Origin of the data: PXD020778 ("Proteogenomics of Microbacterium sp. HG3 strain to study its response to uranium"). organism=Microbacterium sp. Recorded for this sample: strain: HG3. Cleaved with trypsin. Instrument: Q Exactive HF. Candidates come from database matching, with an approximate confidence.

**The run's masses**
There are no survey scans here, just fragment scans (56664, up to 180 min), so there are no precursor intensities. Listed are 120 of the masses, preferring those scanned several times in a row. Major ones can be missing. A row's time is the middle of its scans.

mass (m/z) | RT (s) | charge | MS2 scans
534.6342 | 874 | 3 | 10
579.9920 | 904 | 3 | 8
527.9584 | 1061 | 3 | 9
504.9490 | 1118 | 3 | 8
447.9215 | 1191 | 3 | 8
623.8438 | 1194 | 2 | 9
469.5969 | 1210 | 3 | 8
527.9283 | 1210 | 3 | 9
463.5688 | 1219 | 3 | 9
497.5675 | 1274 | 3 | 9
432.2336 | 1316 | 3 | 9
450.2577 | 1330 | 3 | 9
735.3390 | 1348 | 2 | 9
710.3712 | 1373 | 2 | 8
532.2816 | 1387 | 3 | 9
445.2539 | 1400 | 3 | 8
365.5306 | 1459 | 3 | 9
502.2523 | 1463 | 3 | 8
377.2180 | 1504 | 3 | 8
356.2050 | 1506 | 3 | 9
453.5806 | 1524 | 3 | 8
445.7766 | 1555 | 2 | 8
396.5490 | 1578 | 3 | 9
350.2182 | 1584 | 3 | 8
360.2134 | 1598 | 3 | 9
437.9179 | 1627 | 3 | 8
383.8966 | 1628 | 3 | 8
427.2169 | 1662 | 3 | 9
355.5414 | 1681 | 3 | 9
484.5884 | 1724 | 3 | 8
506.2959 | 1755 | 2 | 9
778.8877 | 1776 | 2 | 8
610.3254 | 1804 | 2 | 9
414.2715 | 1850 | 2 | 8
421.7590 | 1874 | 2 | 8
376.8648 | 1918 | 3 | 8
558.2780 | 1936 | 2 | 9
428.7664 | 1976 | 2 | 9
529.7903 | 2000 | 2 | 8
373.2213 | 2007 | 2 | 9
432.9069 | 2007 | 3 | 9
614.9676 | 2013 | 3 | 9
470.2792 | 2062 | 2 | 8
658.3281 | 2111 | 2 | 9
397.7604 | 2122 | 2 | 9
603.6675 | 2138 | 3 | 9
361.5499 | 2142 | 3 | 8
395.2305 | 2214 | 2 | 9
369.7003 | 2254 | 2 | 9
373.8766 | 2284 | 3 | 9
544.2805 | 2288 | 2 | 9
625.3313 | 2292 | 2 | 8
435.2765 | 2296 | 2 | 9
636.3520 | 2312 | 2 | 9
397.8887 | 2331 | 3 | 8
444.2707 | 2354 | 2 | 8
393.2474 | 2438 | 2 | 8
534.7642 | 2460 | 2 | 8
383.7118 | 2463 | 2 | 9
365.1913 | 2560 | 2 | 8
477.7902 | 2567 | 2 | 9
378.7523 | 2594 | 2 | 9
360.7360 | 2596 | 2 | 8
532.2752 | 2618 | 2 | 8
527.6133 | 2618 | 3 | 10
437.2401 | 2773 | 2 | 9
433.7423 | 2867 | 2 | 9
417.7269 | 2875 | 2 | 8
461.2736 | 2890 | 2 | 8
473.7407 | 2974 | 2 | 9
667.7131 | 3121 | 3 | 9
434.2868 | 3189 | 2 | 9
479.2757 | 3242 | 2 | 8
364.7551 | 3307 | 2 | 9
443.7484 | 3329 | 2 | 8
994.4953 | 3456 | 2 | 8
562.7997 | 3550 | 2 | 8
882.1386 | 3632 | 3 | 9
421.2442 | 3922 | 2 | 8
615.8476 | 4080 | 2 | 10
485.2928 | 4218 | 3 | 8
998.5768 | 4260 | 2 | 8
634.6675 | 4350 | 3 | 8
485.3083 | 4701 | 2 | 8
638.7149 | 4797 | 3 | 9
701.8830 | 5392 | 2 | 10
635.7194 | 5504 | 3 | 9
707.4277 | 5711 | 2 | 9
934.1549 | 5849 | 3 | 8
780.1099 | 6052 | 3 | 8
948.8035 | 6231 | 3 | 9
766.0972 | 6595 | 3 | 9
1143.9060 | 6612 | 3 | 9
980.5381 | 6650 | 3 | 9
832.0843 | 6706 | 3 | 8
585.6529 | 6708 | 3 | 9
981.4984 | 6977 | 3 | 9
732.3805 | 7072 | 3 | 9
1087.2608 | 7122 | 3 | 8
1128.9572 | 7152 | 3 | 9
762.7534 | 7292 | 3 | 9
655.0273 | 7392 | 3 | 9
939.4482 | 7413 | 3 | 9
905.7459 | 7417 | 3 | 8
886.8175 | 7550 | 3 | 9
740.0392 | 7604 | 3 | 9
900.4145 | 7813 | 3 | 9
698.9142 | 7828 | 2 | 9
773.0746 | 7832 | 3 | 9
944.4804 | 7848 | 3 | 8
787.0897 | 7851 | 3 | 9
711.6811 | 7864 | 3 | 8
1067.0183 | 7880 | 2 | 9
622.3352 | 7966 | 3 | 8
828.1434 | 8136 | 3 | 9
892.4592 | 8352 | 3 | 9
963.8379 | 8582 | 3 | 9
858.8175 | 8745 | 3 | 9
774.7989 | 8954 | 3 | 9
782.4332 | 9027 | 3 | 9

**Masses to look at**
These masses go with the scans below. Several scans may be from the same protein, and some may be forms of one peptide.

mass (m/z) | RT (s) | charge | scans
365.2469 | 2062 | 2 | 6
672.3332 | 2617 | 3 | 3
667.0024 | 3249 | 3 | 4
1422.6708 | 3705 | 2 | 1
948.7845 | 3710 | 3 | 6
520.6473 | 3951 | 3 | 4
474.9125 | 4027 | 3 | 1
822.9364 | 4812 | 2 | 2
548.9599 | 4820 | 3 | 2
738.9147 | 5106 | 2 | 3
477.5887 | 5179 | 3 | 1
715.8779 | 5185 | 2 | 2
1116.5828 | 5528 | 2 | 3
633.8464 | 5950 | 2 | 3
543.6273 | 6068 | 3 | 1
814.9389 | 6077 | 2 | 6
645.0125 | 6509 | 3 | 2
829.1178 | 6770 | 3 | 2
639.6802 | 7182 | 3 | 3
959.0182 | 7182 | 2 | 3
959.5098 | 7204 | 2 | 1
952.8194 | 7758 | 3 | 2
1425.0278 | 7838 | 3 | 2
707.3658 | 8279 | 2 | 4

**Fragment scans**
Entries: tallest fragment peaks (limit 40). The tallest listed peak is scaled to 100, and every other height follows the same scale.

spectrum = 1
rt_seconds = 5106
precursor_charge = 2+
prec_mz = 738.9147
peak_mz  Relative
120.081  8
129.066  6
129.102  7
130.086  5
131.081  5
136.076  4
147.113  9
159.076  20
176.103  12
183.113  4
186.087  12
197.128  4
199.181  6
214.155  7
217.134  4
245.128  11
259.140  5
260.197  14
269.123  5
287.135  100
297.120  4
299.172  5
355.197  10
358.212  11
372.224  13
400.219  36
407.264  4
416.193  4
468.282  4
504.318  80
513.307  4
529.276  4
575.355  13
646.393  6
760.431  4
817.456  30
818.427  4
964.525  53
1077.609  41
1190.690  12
Fragment matches: 120.081 -> imm F, 129.102 -> y1-H2O, 130.086 -> y1-NH3, 131.081 -> a2, 147.113 -> y1, 159.076 -> b2, 186.087 -> int(GQ), 217.134 -> int(PF-CO), 245.128 -> int(PF), 259.140 -> a3, 260.197 -> y2, 269.123 -> b3-H2O, 287.135 -> b3, 299.172 -> int(GQI), 358.212 -> int(PFL), 372.224 -> a4, 400.219 -> b4, 407.264 -> y3, 504.318 -> y4, 513.307 -> b5, 575.355 -> y5, 646.393 -> y6, 760.431 -> y7, 817.456 -> y8, 964.525 -> y9, 1077.609 -> y10, 1190.690 -> y11
Putative IDs:
  TGQIIFGNAAPFLK - about even, 50%
  TGQLIFGNAAPFLK - about even, 50%

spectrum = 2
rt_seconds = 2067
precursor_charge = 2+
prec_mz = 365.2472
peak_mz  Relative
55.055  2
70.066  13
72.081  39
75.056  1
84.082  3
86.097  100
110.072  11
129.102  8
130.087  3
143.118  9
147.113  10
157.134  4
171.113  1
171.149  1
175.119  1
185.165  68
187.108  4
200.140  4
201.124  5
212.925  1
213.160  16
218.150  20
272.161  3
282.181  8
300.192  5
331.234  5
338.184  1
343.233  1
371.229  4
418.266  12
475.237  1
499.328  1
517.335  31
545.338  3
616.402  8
Fragment matches: 72.081 -> imm V, 84.082 -> imm K-NH3, 86.097 -> imm L/I, 129.102 -> y1-H2O, 130.087 -> y1-NH3, 147.113 -> y1, 185.165 -> a2, 187.108 -> int(VS), 200.140 -> y2-H2O, 201.124 -> y2-NH3, 213.160 -> b2, 218.150 -> y2, 272.161 -> int(SLA), 300.192 -> y6-NH3 2+, 331.234 -> y3, 371.229 -> int(VSLA), 418.266 -> y4, 499.328 -> y5-H2O, 517.335 -> y5, 616.402 -> y6
Putative IDs:
  LVVSLAK - almost certain, 99%

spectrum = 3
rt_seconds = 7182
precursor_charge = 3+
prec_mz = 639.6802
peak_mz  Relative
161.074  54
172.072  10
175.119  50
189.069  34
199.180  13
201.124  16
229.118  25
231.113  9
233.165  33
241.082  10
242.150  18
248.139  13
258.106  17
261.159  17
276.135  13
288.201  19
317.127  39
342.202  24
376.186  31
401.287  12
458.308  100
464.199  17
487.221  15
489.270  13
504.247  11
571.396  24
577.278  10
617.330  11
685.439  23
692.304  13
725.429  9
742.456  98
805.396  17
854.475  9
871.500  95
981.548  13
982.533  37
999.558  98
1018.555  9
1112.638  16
Fragment matches: 161.074 -> a2, 172.072 -> int(GN), 175.119 -> y1, 189.069 -> b2, 201.124 -> int(LD-CO), 229.118 -> int(LD), 233.165 -> int(FL-CO), 242.150 -> int(IQ), 248.139 -> int(QF-CO), 258.106 -> int(QE), 261.159 -> int(FL), 276.135 -> int(QF), 288.201 -> y2, 317.127 -> b3, 342.202 -> int(LDL), 376.186 -> int(FLD), 401.287 -> y3, 458.308 -> y4, 464.199 -> b4, 489.270 -> int(FLDL), 504.247 -> int(QFLD), 571.396 -> y5, 577.278 -> b5, 685.439 -> y6, 692.304 -> b6, 725.429 -> y7-NH3, 742.456 -> y7, 805.396 -> b7, 854.475 -> y8-NH3, 871.500 -> y8, 981.548 -> y9-H2O, 982.533 -> y9-NH3, 999.558 -> y9, 1112.638 -> y10
Putative IDs:
  GMQFLDLIQEGNLGLIR - almost certain, 99%

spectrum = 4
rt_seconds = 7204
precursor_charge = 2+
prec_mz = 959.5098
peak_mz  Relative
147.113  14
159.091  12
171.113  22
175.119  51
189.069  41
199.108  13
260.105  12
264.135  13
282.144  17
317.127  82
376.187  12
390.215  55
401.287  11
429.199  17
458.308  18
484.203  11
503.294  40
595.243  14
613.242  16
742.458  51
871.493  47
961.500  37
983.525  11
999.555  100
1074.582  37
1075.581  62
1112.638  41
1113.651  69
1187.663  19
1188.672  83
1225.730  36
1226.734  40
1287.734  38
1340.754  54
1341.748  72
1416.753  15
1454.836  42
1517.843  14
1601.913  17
Fragment matches: no ion series assigned
Putative IDs: not identified

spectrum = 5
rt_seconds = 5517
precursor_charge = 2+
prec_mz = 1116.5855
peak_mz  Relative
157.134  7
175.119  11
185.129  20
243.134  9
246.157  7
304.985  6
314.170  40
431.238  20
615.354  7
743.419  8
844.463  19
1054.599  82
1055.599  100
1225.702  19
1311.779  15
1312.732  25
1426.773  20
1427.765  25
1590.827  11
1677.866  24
Fragment matches: 157.134 -> a2, 175.119 -> y1, 185.129 -> b2, 243.134 -> int(EL), 246.157 -> y2, 314.170 -> b3, 431.238 -> y4, 615.354 -> y6, 743.419 -> y7, 844.463 -> y8, 1054.599 -> y10, 1055.599 -> y10 isotope, 1426.773 -> y14, 1427.765 -> y14 isotope
Putative IDs:
  LAELESYDSGLPITQALGQAR - highly likely, 90%

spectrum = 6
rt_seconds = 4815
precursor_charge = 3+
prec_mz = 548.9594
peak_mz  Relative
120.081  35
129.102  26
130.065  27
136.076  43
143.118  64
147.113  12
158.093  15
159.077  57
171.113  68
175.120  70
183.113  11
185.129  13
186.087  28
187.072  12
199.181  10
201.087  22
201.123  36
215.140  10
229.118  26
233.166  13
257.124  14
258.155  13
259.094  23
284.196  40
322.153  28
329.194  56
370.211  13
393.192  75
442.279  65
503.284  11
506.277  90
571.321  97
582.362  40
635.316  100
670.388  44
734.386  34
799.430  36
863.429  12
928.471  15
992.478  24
Fragment matches: 143.118 -> a2, 158.093 -> y1-NH3, 171.113 -> b2, 175.120 -> y1, 185.129 -> int(AL), 186.087 -> int(NA), 201.087 -> int(AE), 201.123 -> int(EV-CO), 229.118 -> int(EV), 257.124 -> int(NAA), 258.155 -> y2-CH4SO, 259.094 -> int(EE), 284.196 -> b3, 322.153 -> y2, 329.194 -> y3-CH4SO, 370.211 -> int(LNAA), 393.192 -> y3, 442.279 -> y4-CH4SO, 506.277 -> y4, 571.321 -> y5-CH4SO, 582.362 -> b6, 635.316 -> y5, 670.388 -> y6-CH4SO, 734.386 -> y6, 799.430 -> y7-CH4SO, 863.429 -> y7, 928.471 -> y8-CH4SO, 992.478 -> y8
Putative IDs:
  VALLNAAEEVELAM[+15.9949]R - almost certain, 99%

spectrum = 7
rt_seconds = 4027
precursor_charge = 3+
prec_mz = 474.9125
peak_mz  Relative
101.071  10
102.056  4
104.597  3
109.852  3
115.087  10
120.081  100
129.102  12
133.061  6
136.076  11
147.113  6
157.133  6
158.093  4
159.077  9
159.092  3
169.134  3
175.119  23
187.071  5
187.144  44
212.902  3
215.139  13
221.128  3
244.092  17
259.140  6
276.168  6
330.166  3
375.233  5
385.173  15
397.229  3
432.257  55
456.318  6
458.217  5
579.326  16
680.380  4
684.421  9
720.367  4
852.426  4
Fragment matches: 101.071 -> imm Q, 120.081 -> imm F, 158.093 -> y1-NH3, 175.119 -> y1, 187.144 -> a2, 215.139 -> b2, 244.092 -> int(DQ), 259.140 -> y2-NH3, 276.168 -> y2, 330.166 -> b3, 375.233 -> y3, 432.257 -> y4, 579.326 -> y5, 680.380 -> y6, 852.426 -> y8
Putative IDs:
  TLDQIGDTFGVTR - almost certain, 99%

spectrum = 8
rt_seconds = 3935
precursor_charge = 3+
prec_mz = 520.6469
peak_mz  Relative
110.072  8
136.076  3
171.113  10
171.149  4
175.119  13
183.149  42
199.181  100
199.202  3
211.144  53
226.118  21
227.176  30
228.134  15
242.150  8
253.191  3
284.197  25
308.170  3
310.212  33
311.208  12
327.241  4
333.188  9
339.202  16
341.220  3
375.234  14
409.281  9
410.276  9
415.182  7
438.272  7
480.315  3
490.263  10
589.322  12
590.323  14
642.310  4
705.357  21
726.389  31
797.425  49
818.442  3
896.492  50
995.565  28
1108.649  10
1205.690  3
Fragment matches: 110.072 -> imm H, 171.113 -> int(LG), 175.119 -> y1, 183.149 -> int(PL-CO), 199.181 -> a2, 211.144 -> int(PL), 226.118 -> int(GAP), 227.176 -> b2, 242.150 -> int(LGA), 284.197 -> b3, 308.170 -> int(VAH), 310.212 -> int(PLV), 339.202 -> int(LGAP), 375.234 -> y3, 409.281 -> int(PLVV), 480.315 -> int(PLVVA), 490.263 -> y4, 726.389 -> y6, 797.425 -> y7, 896.492 -> y8, 995.565 -> y9, 1108.649 -> y10, 1205.690 -> y11
Putative IDs:
  LLGAPLVVAHVDVTR - almost certain, 99%
Likely interfering peptide: VQIADDVIDGSISAR, charge 3, m/z 520.27; its peaks: 228.134 -> b2, 333.188 -> y3, 341.220 -> b3, 590.323 -> y6, 642.310 -> b6, 705.357 -> y7, 818.442 -> y8

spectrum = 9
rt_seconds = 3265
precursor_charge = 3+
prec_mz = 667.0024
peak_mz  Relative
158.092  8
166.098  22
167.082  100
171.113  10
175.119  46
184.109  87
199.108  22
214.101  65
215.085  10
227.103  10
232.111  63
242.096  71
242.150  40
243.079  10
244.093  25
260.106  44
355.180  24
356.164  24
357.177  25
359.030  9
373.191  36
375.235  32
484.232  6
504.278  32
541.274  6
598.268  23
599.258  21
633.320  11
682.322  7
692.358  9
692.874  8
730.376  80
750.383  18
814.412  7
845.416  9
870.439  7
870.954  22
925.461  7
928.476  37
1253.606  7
Fragment matches: 158.092 -> y1-NH3, 171.113 -> int(LG), 175.119 -> y1, 199.108 -> int(PT), 227.103 -> int(EP), 232.111 -> a2, 242.096 -> b2-H2O, 242.150 -> int(LQ), 243.079 -> b2-NH3, 244.093 -> int(QD), 260.106 -> b2, 355.180 -> b3-H2O, 356.164 -> b3-NH3, 357.177 -> y6-NH3 2+, 373.191 -> b3, 375.235 -> y3, 504.278 -> y4, 598.268 -> b5-H2O, 633.320 -> y5, 692.358 -> y12 2+, 730.376 -> y6, 870.439 -> y15 2+, 925.461 -> b8-NH3, 928.476 -> y8, 1253.606 -> y11-NH3
Putative IDs:
  QMLQDLGREPTPEELSR - almost certain, 99%

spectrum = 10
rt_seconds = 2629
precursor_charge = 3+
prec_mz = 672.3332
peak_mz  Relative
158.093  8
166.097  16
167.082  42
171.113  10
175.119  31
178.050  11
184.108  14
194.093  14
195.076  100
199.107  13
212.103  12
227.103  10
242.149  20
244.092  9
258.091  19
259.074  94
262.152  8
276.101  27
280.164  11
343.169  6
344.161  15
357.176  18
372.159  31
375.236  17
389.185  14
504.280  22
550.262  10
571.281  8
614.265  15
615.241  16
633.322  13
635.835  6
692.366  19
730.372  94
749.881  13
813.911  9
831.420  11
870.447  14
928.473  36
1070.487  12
Relative to scan 9, this peptide measures about 15.99 Da heavier. Shared peaks include scan 9's y1, y3, y4, y5, y6, y8, y12 2+ and y15 2+. Shifted by that mass: that scan's b2 to 276.101, b3 to 389.185.
Fragment matches: 158.093 -> y1-NH3, 171.113 -> int(LG), 175.119 -> y1, 199.107 -> int(PT), 212.103 -> b2-CH4SO, 227.103 -> int(EP), 242.149 -> int(LQ), 244.092 -> int(QD), 258.091 -> b2-H2O, 259.074 -> b2-NH3, 262.152 -> y2, 276.101 -> b2, 357.176 -> y6-NH3 2+, 372.159 -> b3-NH3, 375.236 -> y3, 389.185 -> b3, 504.280 -> y4, 614.265 -> b5-H2O, 615.241 -> b5-NH3, 633.322 -> y5, 692.366 -> y12 2+, 730.372 -> y6, 749.881 -> y13 2+, 813.911 -> y14 2+, 831.420 -> y7, 870.447 -> y15 2+, 928.473 -> y8, 1070.487 -> b9-NH3
Putative IDs:
  QM[+15.9949]LQDLGREPTPEELSR - almost certain, 99%

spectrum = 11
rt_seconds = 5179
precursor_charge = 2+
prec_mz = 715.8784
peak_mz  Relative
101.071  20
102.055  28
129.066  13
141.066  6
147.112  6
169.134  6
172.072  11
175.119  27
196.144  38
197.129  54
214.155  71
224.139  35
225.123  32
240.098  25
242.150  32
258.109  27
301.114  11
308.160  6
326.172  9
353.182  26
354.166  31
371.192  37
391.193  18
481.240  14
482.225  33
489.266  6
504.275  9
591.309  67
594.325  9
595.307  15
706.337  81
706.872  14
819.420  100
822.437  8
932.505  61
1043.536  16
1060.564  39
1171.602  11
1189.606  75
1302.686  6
Fragment matches: 101.071 -> a1, 102.055 -> imm E, 175.119 -> y1, 214.155 -> a2, 224.139 -> b2-H2O, 225.123 -> b2-NH3, 240.098 -> int(EQ-H2O), 242.150 -> b2, 258.109 -> int(EQ), 353.182 -> b3-H2O, 354.166 -> b3-NH3, 371.192 -> b3, 391.193 -> y3, 481.240 -> b4-H2O, 482.225 -> b4-NH3, 504.275 -> y4, 591.309 -> y5, 594.325 -> b5-H2O, 595.307 -> y10 2+, 706.337 -> y6, 706.872 -> prec-H2O 2+, 819.420 -> y7, 822.437 -> b7-H2O, 932.505 -> y8, 1043.536 -> y9-NH3, 1060.564 -> y9, 1171.602 -> y10-H2O, 1189.606 -> y10, 1302.686 -> y11
Putative IDs:
  QLEQLLDSLSER - almost certain, 99%

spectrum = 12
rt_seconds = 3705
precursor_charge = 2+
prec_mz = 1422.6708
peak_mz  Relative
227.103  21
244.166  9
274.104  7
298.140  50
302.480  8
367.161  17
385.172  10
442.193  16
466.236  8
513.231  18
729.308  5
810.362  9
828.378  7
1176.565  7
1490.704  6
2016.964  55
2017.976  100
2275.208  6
Fragment matches: 244.166 -> y2, 274.104 -> b3, 298.140 -> int(APE), 385.172 -> int(PEAS), 442.193 -> b5, 729.308 -> b8, 810.362 -> b9-H2O, 828.378 -> b9, 1176.565 -> y12, 1490.704 -> y16, 2016.964 -> y22, 2017.976 -> y22 isotope
Putative IDs:
  SDAAPEASVPAEASATAAASATAETTEAAPK - about even, 60%

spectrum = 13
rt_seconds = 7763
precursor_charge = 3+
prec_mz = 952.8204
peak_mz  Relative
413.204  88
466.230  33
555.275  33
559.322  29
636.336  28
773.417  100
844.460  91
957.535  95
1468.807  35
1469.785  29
Fragment matches: 413.204 -> int(PSLD), 466.230 -> b5-H2O, 555.275 -> b6, 559.322 -> y5, 636.336 -> b7-H2O, 773.417 -> y7, 844.460 -> y8, 957.535 -> y9, 1468.807 -> y14
Putative IDs:
  EGSPIAVGTDSLSSSPSLDVLADVAELAR - about even, 60%

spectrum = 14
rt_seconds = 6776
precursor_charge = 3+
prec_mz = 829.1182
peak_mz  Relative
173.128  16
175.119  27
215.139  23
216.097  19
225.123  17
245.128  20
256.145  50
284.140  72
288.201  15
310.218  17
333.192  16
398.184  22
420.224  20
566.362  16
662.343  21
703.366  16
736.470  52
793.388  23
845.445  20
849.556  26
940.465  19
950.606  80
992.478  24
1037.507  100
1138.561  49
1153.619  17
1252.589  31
Fragment matches: 215.139 -> int(IT), 216.097 -> int(NT), 245.128 -> int(PF), 256.145 -> int(PW-CO), 284.140 -> int(PW), 333.192 -> y2, 398.184 -> int(PWN), 420.224 -> y3, 566.362 -> b6, 662.343 -> y5, 736.470 -> b8, 793.388 -> y6, 849.556 -> b9, 940.465 -> y7, 950.606 -> b10, 1037.507 -> y8, 1138.561 -> y9, 1252.589 -> y10
Putative IDs:
  KPIGVAGLITPWNTPFMLESWK - almost certain, 99%

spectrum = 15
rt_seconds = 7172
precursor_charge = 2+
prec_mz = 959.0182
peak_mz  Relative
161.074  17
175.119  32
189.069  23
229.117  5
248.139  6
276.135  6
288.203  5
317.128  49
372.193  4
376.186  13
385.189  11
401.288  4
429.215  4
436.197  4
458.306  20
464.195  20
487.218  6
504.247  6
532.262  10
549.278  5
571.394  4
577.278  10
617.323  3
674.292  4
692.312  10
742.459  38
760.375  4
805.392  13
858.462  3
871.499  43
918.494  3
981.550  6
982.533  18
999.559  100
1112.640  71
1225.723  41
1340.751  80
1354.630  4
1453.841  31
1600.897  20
Same neutral mass as scan 3, in a different charge state and at about the same time. The peaks in common include scan 3's y2, y3, y4, y5, y7, y8, y9 and y10.
Fragment matches: 161.074 -> a2, 175.119 -> y1, 189.069 -> b2, 229.117 -> int(LD), 248.139 -> int(QF-CO), 276.135 -> int(QF), 288.203 -> y2, 317.128 -> b3, 376.186 -> int(FLD), 401.288 -> y3, 458.306 -> y4, 464.195 -> b4, 504.247 -> int(QFLD), 571.394 -> y5, 577.278 -> b5, 674.292 -> b6-H2O, 692.312 -> b6, 742.459 -> y7, 805.392 -> b7, 871.499 -> y8, 981.550 -> y9-H2O, 982.533 -> y9-NH3, 999.559 -> y9, 1112.640 -> y10, 1225.723 -> y11, 1340.751 -> y12, 1453.841 -> y13, 1600.897 -> y14
Putative IDs:
  GMQFLDLIQEGNLGLIR - almost certain, 99%

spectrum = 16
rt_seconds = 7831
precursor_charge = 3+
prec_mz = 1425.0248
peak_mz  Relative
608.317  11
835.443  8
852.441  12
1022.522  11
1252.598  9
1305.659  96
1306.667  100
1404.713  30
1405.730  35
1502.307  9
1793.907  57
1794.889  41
Fragment matches: 852.441 -> y7, 1305.659 -> y12, 1306.667 -> y12 isotope, 1404.713 -> y13
Putative IDs:
  EPISLHTPLGEDGDSEFGDLIEDTEAVVPADAVGFTMLQR picked at isotope +2 - about even, 60%

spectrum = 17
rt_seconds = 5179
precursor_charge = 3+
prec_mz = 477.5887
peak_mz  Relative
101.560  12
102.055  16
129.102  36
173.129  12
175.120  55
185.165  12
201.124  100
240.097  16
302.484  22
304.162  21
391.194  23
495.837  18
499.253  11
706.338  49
Same neutral mass as scan 11, in a different charge state and at about the same time. Recurring here: that scan's y1, y3 and y6.
Fragment matches: 102.055 -> imm E, 175.120 -> y1, 304.162 -> y2, 391.194 -> y3, 499.253 -> b4, 706.338 -> y6
Putative IDs:
  QLEQLLDSLSER - highly likely, 90%

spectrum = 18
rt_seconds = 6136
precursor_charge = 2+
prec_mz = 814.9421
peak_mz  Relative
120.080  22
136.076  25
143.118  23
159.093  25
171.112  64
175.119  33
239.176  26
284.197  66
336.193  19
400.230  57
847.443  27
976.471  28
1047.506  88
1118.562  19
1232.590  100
Against scan 6, this peptide measures about 15.99 Da lighter. Recurring here: that scan's b2, b3 and y1. Shifted by that mass: that scan's y7 to 847.443, y8 to 976.471.
Fragment matches: 143.118 -> a2, 171.112 -> b2, 175.119 -> y1, 284.197 -> b3, 847.443 -> y7, 976.471 -> y8, 1047.506 -> y9, 1118.562 -> y10, 1232.590 -> y11
Putative IDs:
  VALLNAAEEVELAMR - highly likely, 90%

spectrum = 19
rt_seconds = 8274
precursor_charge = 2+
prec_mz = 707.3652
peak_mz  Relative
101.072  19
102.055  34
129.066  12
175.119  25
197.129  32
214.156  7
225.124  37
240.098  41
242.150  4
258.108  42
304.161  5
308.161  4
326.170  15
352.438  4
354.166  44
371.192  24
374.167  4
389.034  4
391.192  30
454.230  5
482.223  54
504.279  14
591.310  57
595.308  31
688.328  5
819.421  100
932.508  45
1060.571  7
Compared with scan 11, this peptide measures about 17.03 Da lighter. Recurring here: scan 11's y1, y3, y4, y5, y7, y8 and y9. Shifted by that mass: that scan's b2 to 225.124, b3 to 354.166.
Fragment matches: 101.072 -> imm Q, 102.055 -> imm E, 175.119 -> y1, 197.129 -> a2, 214.156 -> int(QL-CO), 225.124 -> b2, 240.098 -> int(EQ-H2O), 242.150 -> int(QL), 258.108 -> int(EQ), 304.161 -> y2, 326.170 -> a3, 354.166 -> b3, 371.192 -> int(LEQ), 374.167 -> y3-NH3, 391.192 -> y3, 454.230 -> a4, 482.223 -> b4, 504.279 -> y4, 591.310 -> y5, 595.308 -> b5, 688.328 -> y6-H2O, 819.421 -> y7, 932.508 -> y8, 1060.571 -> y9
Putative IDs:
  [-17.0265]-QLEQLLDSLSER - almost certain, 99%

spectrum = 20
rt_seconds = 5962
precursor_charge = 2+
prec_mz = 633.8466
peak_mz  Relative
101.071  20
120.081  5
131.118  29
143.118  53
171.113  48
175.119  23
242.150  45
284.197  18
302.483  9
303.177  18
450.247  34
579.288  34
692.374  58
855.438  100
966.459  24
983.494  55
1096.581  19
Fragment matches: 101.071 -> imm Q, 120.081 -> imm F, 143.118 -> a2, 171.113 -> b2, 175.119 -> y1, 242.150 -> int(LQ), 284.197 -> b3, 303.177 -> y3, 450.247 -> y4, 579.288 -> y5, 692.374 -> y6, 855.438 -> y7, 966.459 -> y8-NH3, 983.494 -> y8, 1096.581 -> y9
Putative IDs:
  GLLQYLEFGAR - almost certain, 99%

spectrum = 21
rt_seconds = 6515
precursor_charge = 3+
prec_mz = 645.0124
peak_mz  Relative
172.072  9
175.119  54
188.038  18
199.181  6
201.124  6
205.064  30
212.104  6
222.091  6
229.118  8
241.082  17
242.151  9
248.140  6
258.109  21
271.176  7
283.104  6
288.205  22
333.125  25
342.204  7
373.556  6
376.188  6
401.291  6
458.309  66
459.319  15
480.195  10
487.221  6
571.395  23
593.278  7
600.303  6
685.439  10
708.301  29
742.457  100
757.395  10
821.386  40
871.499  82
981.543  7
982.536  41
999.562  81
Against scan 15, the neutral mass is about 15.99 Da heavier. Shared peaks include scan 15's y1, y2, y3, y4, y5, y7, y8 and y9. Shifted by that mass: scan 15's b2 to 205.064, b3 to 333.125, b4 to 480.195, b5 to 593.278, b6 to 708.301.
Fragment matches: 172.072 -> int(GN), 175.119 -> y1, 201.124 -> int(LD-CO), 205.064 -> b2, 229.118 -> int(LD), 242.151 -> int(IQ), 258.109 -> int(QE), 271.176 -> y2-NH3, 288.205 -> y2, 333.125 -> b3, 342.204 -> int(LDL), 376.188 -> int(FLD), 401.291 -> y3, 458.309 -> y4, 480.195 -> b4, 571.395 -> y5, 593.278 -> b5, 685.439 -> y6, 708.301 -> b6, 742.457 -> y7, 757.395 -> b7-CH4SO, 821.386 -> b7, 871.499 -> y8, 981.543 -> y9-H2O, 982.536 -> y9-NH3, 999.562 -> y9
Putative IDs:
  GM[+15.9949]QFLDLIQEGNLGLIR - almost certain, 99%

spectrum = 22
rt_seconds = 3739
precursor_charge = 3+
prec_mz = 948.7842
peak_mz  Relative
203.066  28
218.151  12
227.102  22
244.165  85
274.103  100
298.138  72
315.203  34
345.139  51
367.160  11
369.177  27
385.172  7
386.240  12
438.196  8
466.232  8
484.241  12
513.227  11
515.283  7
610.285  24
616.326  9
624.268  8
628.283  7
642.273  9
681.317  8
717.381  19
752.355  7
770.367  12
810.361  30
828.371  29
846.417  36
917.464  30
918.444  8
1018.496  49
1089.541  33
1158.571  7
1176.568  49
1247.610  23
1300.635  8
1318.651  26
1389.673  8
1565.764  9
Fragment matches: 203.066 -> b2, 227.102 -> int(PE), 244.165 -> y2, 274.103 -> b3, 298.138 -> int(APE), 315.203 -> y3, 345.139 -> b4, 369.177 -> int(AAPE), 385.172 -> int(PEAS), 386.240 -> y4, 484.241 -> int(PEASV), 515.283 -> y5, 616.326 -> y6, 624.268 -> b7-H2O, 642.273 -> b7, 717.381 -> y7, 810.361 -> b9-H2O, 828.371 -> b9, 846.417 -> y8, 917.464 -> y9, 1018.496 -> y10, 1089.541 -> y11, 1158.571 -> y12-H2O, 1176.568 -> y12, 1247.610 -> y13, 1300.635 -> y14-H2O, 1318.651 -> y14, 1389.673 -> y15
Putative IDs:
  SDAAPEASVPAEASATAAASATAETTEAAPK - almost certain, 99%

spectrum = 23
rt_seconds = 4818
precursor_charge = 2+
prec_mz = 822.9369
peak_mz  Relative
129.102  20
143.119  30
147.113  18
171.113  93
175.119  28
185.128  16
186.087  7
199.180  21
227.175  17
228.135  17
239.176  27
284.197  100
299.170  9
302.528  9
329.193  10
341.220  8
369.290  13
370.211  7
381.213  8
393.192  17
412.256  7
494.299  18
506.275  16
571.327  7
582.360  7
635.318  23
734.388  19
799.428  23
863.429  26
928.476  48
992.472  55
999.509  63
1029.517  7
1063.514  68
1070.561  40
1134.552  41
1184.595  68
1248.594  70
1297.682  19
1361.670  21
The same neutral mass as scan 6, in a different charge state and at about the same time. The peaks in common include that scan's b6, y1, y3, y4, y5, y6, y7 and y8.
Fragment matches: 143.119 -> a2, 171.113 -> b2, 175.119 -> y1, 185.128 -> int(AL), 186.087 -> int(NA), 199.180 -> int(LL-CO), 227.175 -> int(LL), 228.135 -> int(LN), 284.197 -> b3, 299.170 -> int(LNA), 329.193 -> y3-CH4SO, 341.220 -> int(LLN), 370.211 -> int(LNAA), 393.192 -> y3, 412.256 -> int(ALLN), 494.299 -> b5-NH3, 506.275 -> y4, 582.360 -> b6, 635.318 -> y5, 734.388 -> y6, 799.428 -> y7-CH4SO, 863.429 -> y7, 928.476 -> y8-CH4SO, 992.472 -> y8, 999.509 -> y9-CH4SO, 1063.514 -> y9, 1134.552 -> y10, 1184.595 -> y11-CH4SO, 1248.594 -> y11, 1297.682 -> y12-CH4SO, 1361.670 -> y12
Putative IDs:
  VALLNAAEEVELAM[+15.9949]R - almost certain, 99%

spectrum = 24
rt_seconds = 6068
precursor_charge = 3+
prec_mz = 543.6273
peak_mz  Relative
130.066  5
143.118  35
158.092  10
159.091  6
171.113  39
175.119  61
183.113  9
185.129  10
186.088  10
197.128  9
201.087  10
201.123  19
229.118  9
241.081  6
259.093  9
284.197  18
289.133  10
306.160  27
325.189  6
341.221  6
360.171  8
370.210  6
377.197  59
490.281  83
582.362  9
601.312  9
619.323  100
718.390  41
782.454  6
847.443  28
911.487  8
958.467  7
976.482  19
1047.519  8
The same neutral mass as scan 18, in a different charge state. Recurring here: scan 18's b2, b3, y1, y7, y8 and y9.
Fragment matches: 143.118 -> a2, 158.092 -> y1-NH3, 171.113 -> b2, 175.119 -> y1, 185.129 -> int(AL), 186.088 -> int(NA), 201.087 -> int(AE), 201.123 -> int(EV-CO), 229.118 -> int(EV), 241.081 -> int(EE-H2O), 259.093 -> int(EE), 284.197 -> b3, 289.133 -> y2-NH3, 306.160 -> y2, 341.221 -> int(LLN), 360.171 -> y3-NH3, 370.210 -> int(LNAA), 377.197 -> y3, 490.281 -> y4, 582.362 -> b6, 601.312 -> y5-H2O, 619.323 -> y5, 718.390 -> y6, 847.443 -> y7, 911.487 -> b9, 958.467 -> y8-H2O, 976.482 -> y8, 1047.519 -> y9
Putative IDs:
  VALLNAAEEVELAMR - almost certain, 99%

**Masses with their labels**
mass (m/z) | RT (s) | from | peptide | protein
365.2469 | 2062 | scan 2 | LVVSLAK | RNA polymerase sigma factor (A0ACD4BAZ8)
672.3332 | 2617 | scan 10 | QM[+15.9949]LQDLGREPTPEELSR | RNA polymerase sigma factor (A0ACD4BAZ8)
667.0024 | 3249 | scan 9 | QMLQDLGREPTPEELSR | RNA polymerase sigma factor (A0ACD4BAZ8)
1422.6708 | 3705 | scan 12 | SDAAPEASVPAEASATAAASATAETTEAAPK (uncertain) | -
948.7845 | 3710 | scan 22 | SDAAPEASVPAEASATAAASATAETTEAAPK | -
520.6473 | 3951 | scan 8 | LLGAPLVVAHVDVTR | -
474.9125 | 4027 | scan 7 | TLDQIGDTFGVTR | RNA polymerase sigma factor (A0ACD4BAZ8)
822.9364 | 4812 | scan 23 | VALLNAAEEVELAM[+15.9949]R | RNA polymerase sigma factor (A0ACD4BAZ8)
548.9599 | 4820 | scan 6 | VALLNAAEEVELAM[+15.9949]R | RNA polymerase sigma factor (A0ACD4BAZ8)
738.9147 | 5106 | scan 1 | TGQIIFGNAAPFLK (I or L uncertain) | hpaE
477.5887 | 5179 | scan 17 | QLEQLLDSLSER | RNA polymerase sigma factor (A0ACD4BAZ8)
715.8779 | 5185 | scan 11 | QLEQLLDSLSER | RNA polymerase sigma factor (A0ACD4BAZ8)
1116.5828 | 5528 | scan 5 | LAELESYDSGLPITQALGQAR | hpaE
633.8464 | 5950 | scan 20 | GLLQYLEFGAR | -
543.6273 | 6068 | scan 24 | VALLNAAEEVELAMR | RNA polymerase sigma factor (A0ACD4BAZ8)
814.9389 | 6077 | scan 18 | VALLNAAEEVELAMR | RNA polymerase sigma factor (A0ACD4BAZ8)
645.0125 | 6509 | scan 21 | GM[+15.9949]QFLDLIQEGNLGLIR | RNA polymerase sigma factor (A0ACD4BAZ8)
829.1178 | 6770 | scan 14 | KPIGVAGLITPWNTPFMLESWK | hpaE
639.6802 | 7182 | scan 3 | GMQFLDLIQEGNLGLIR | RNA polymerase sigma factor (A0ACD4BAZ8)
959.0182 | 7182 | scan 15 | GMQFLDLIQEGNLGLIR | RNA polymerase sigma factor (A0ACD4BAZ8)
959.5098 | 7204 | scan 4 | unknown | -
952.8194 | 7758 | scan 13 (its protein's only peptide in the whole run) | EGSPIAVGTDSLSSSPSLDVLADVAELAR (uncertain) | Amidohydrolase family protein (A0AAJ6AQK0), if the peptide is right (rests on one peptide)
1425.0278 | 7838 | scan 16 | EPISLHTPLGEDGDSEFGDLIEDTEAVVPADAVGFTMLQR picked at isotope +2 (uncertain) | RNA polymerase sigma factor (A0ACD4BAZ8), if the peptide is right
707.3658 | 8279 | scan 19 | [-17.0265]-QLEQLLDSLSER | RNA polymerase sigma factor (A0ACD4BAZ8)

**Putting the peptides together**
- Scans 1, 5 and 14: 3 peptides of 5-carboxymethyl-2-hydroxymuconate semialdehyde dehydrogenase (hpaE, A0AAJ6ASF2, Microbacterium maritypicum). These scans cover residues 95-115, 149-170 and 241-254 of its 499 residues.
- Scans 2, 3, 6, 7, 9, 10, 11, 15, 17, 18, 19, 21, 23 and 24: 6 peptides of RNA polymerase sigma factor (NMQ05_08380, A0ACD4BAZ8, Microbacterium maritypicum). These scans cover residues 124-138, 186-192, 198-214, 269-285, 343-354 and 372-384 of its 412 residues. Scan 16 may belong here too.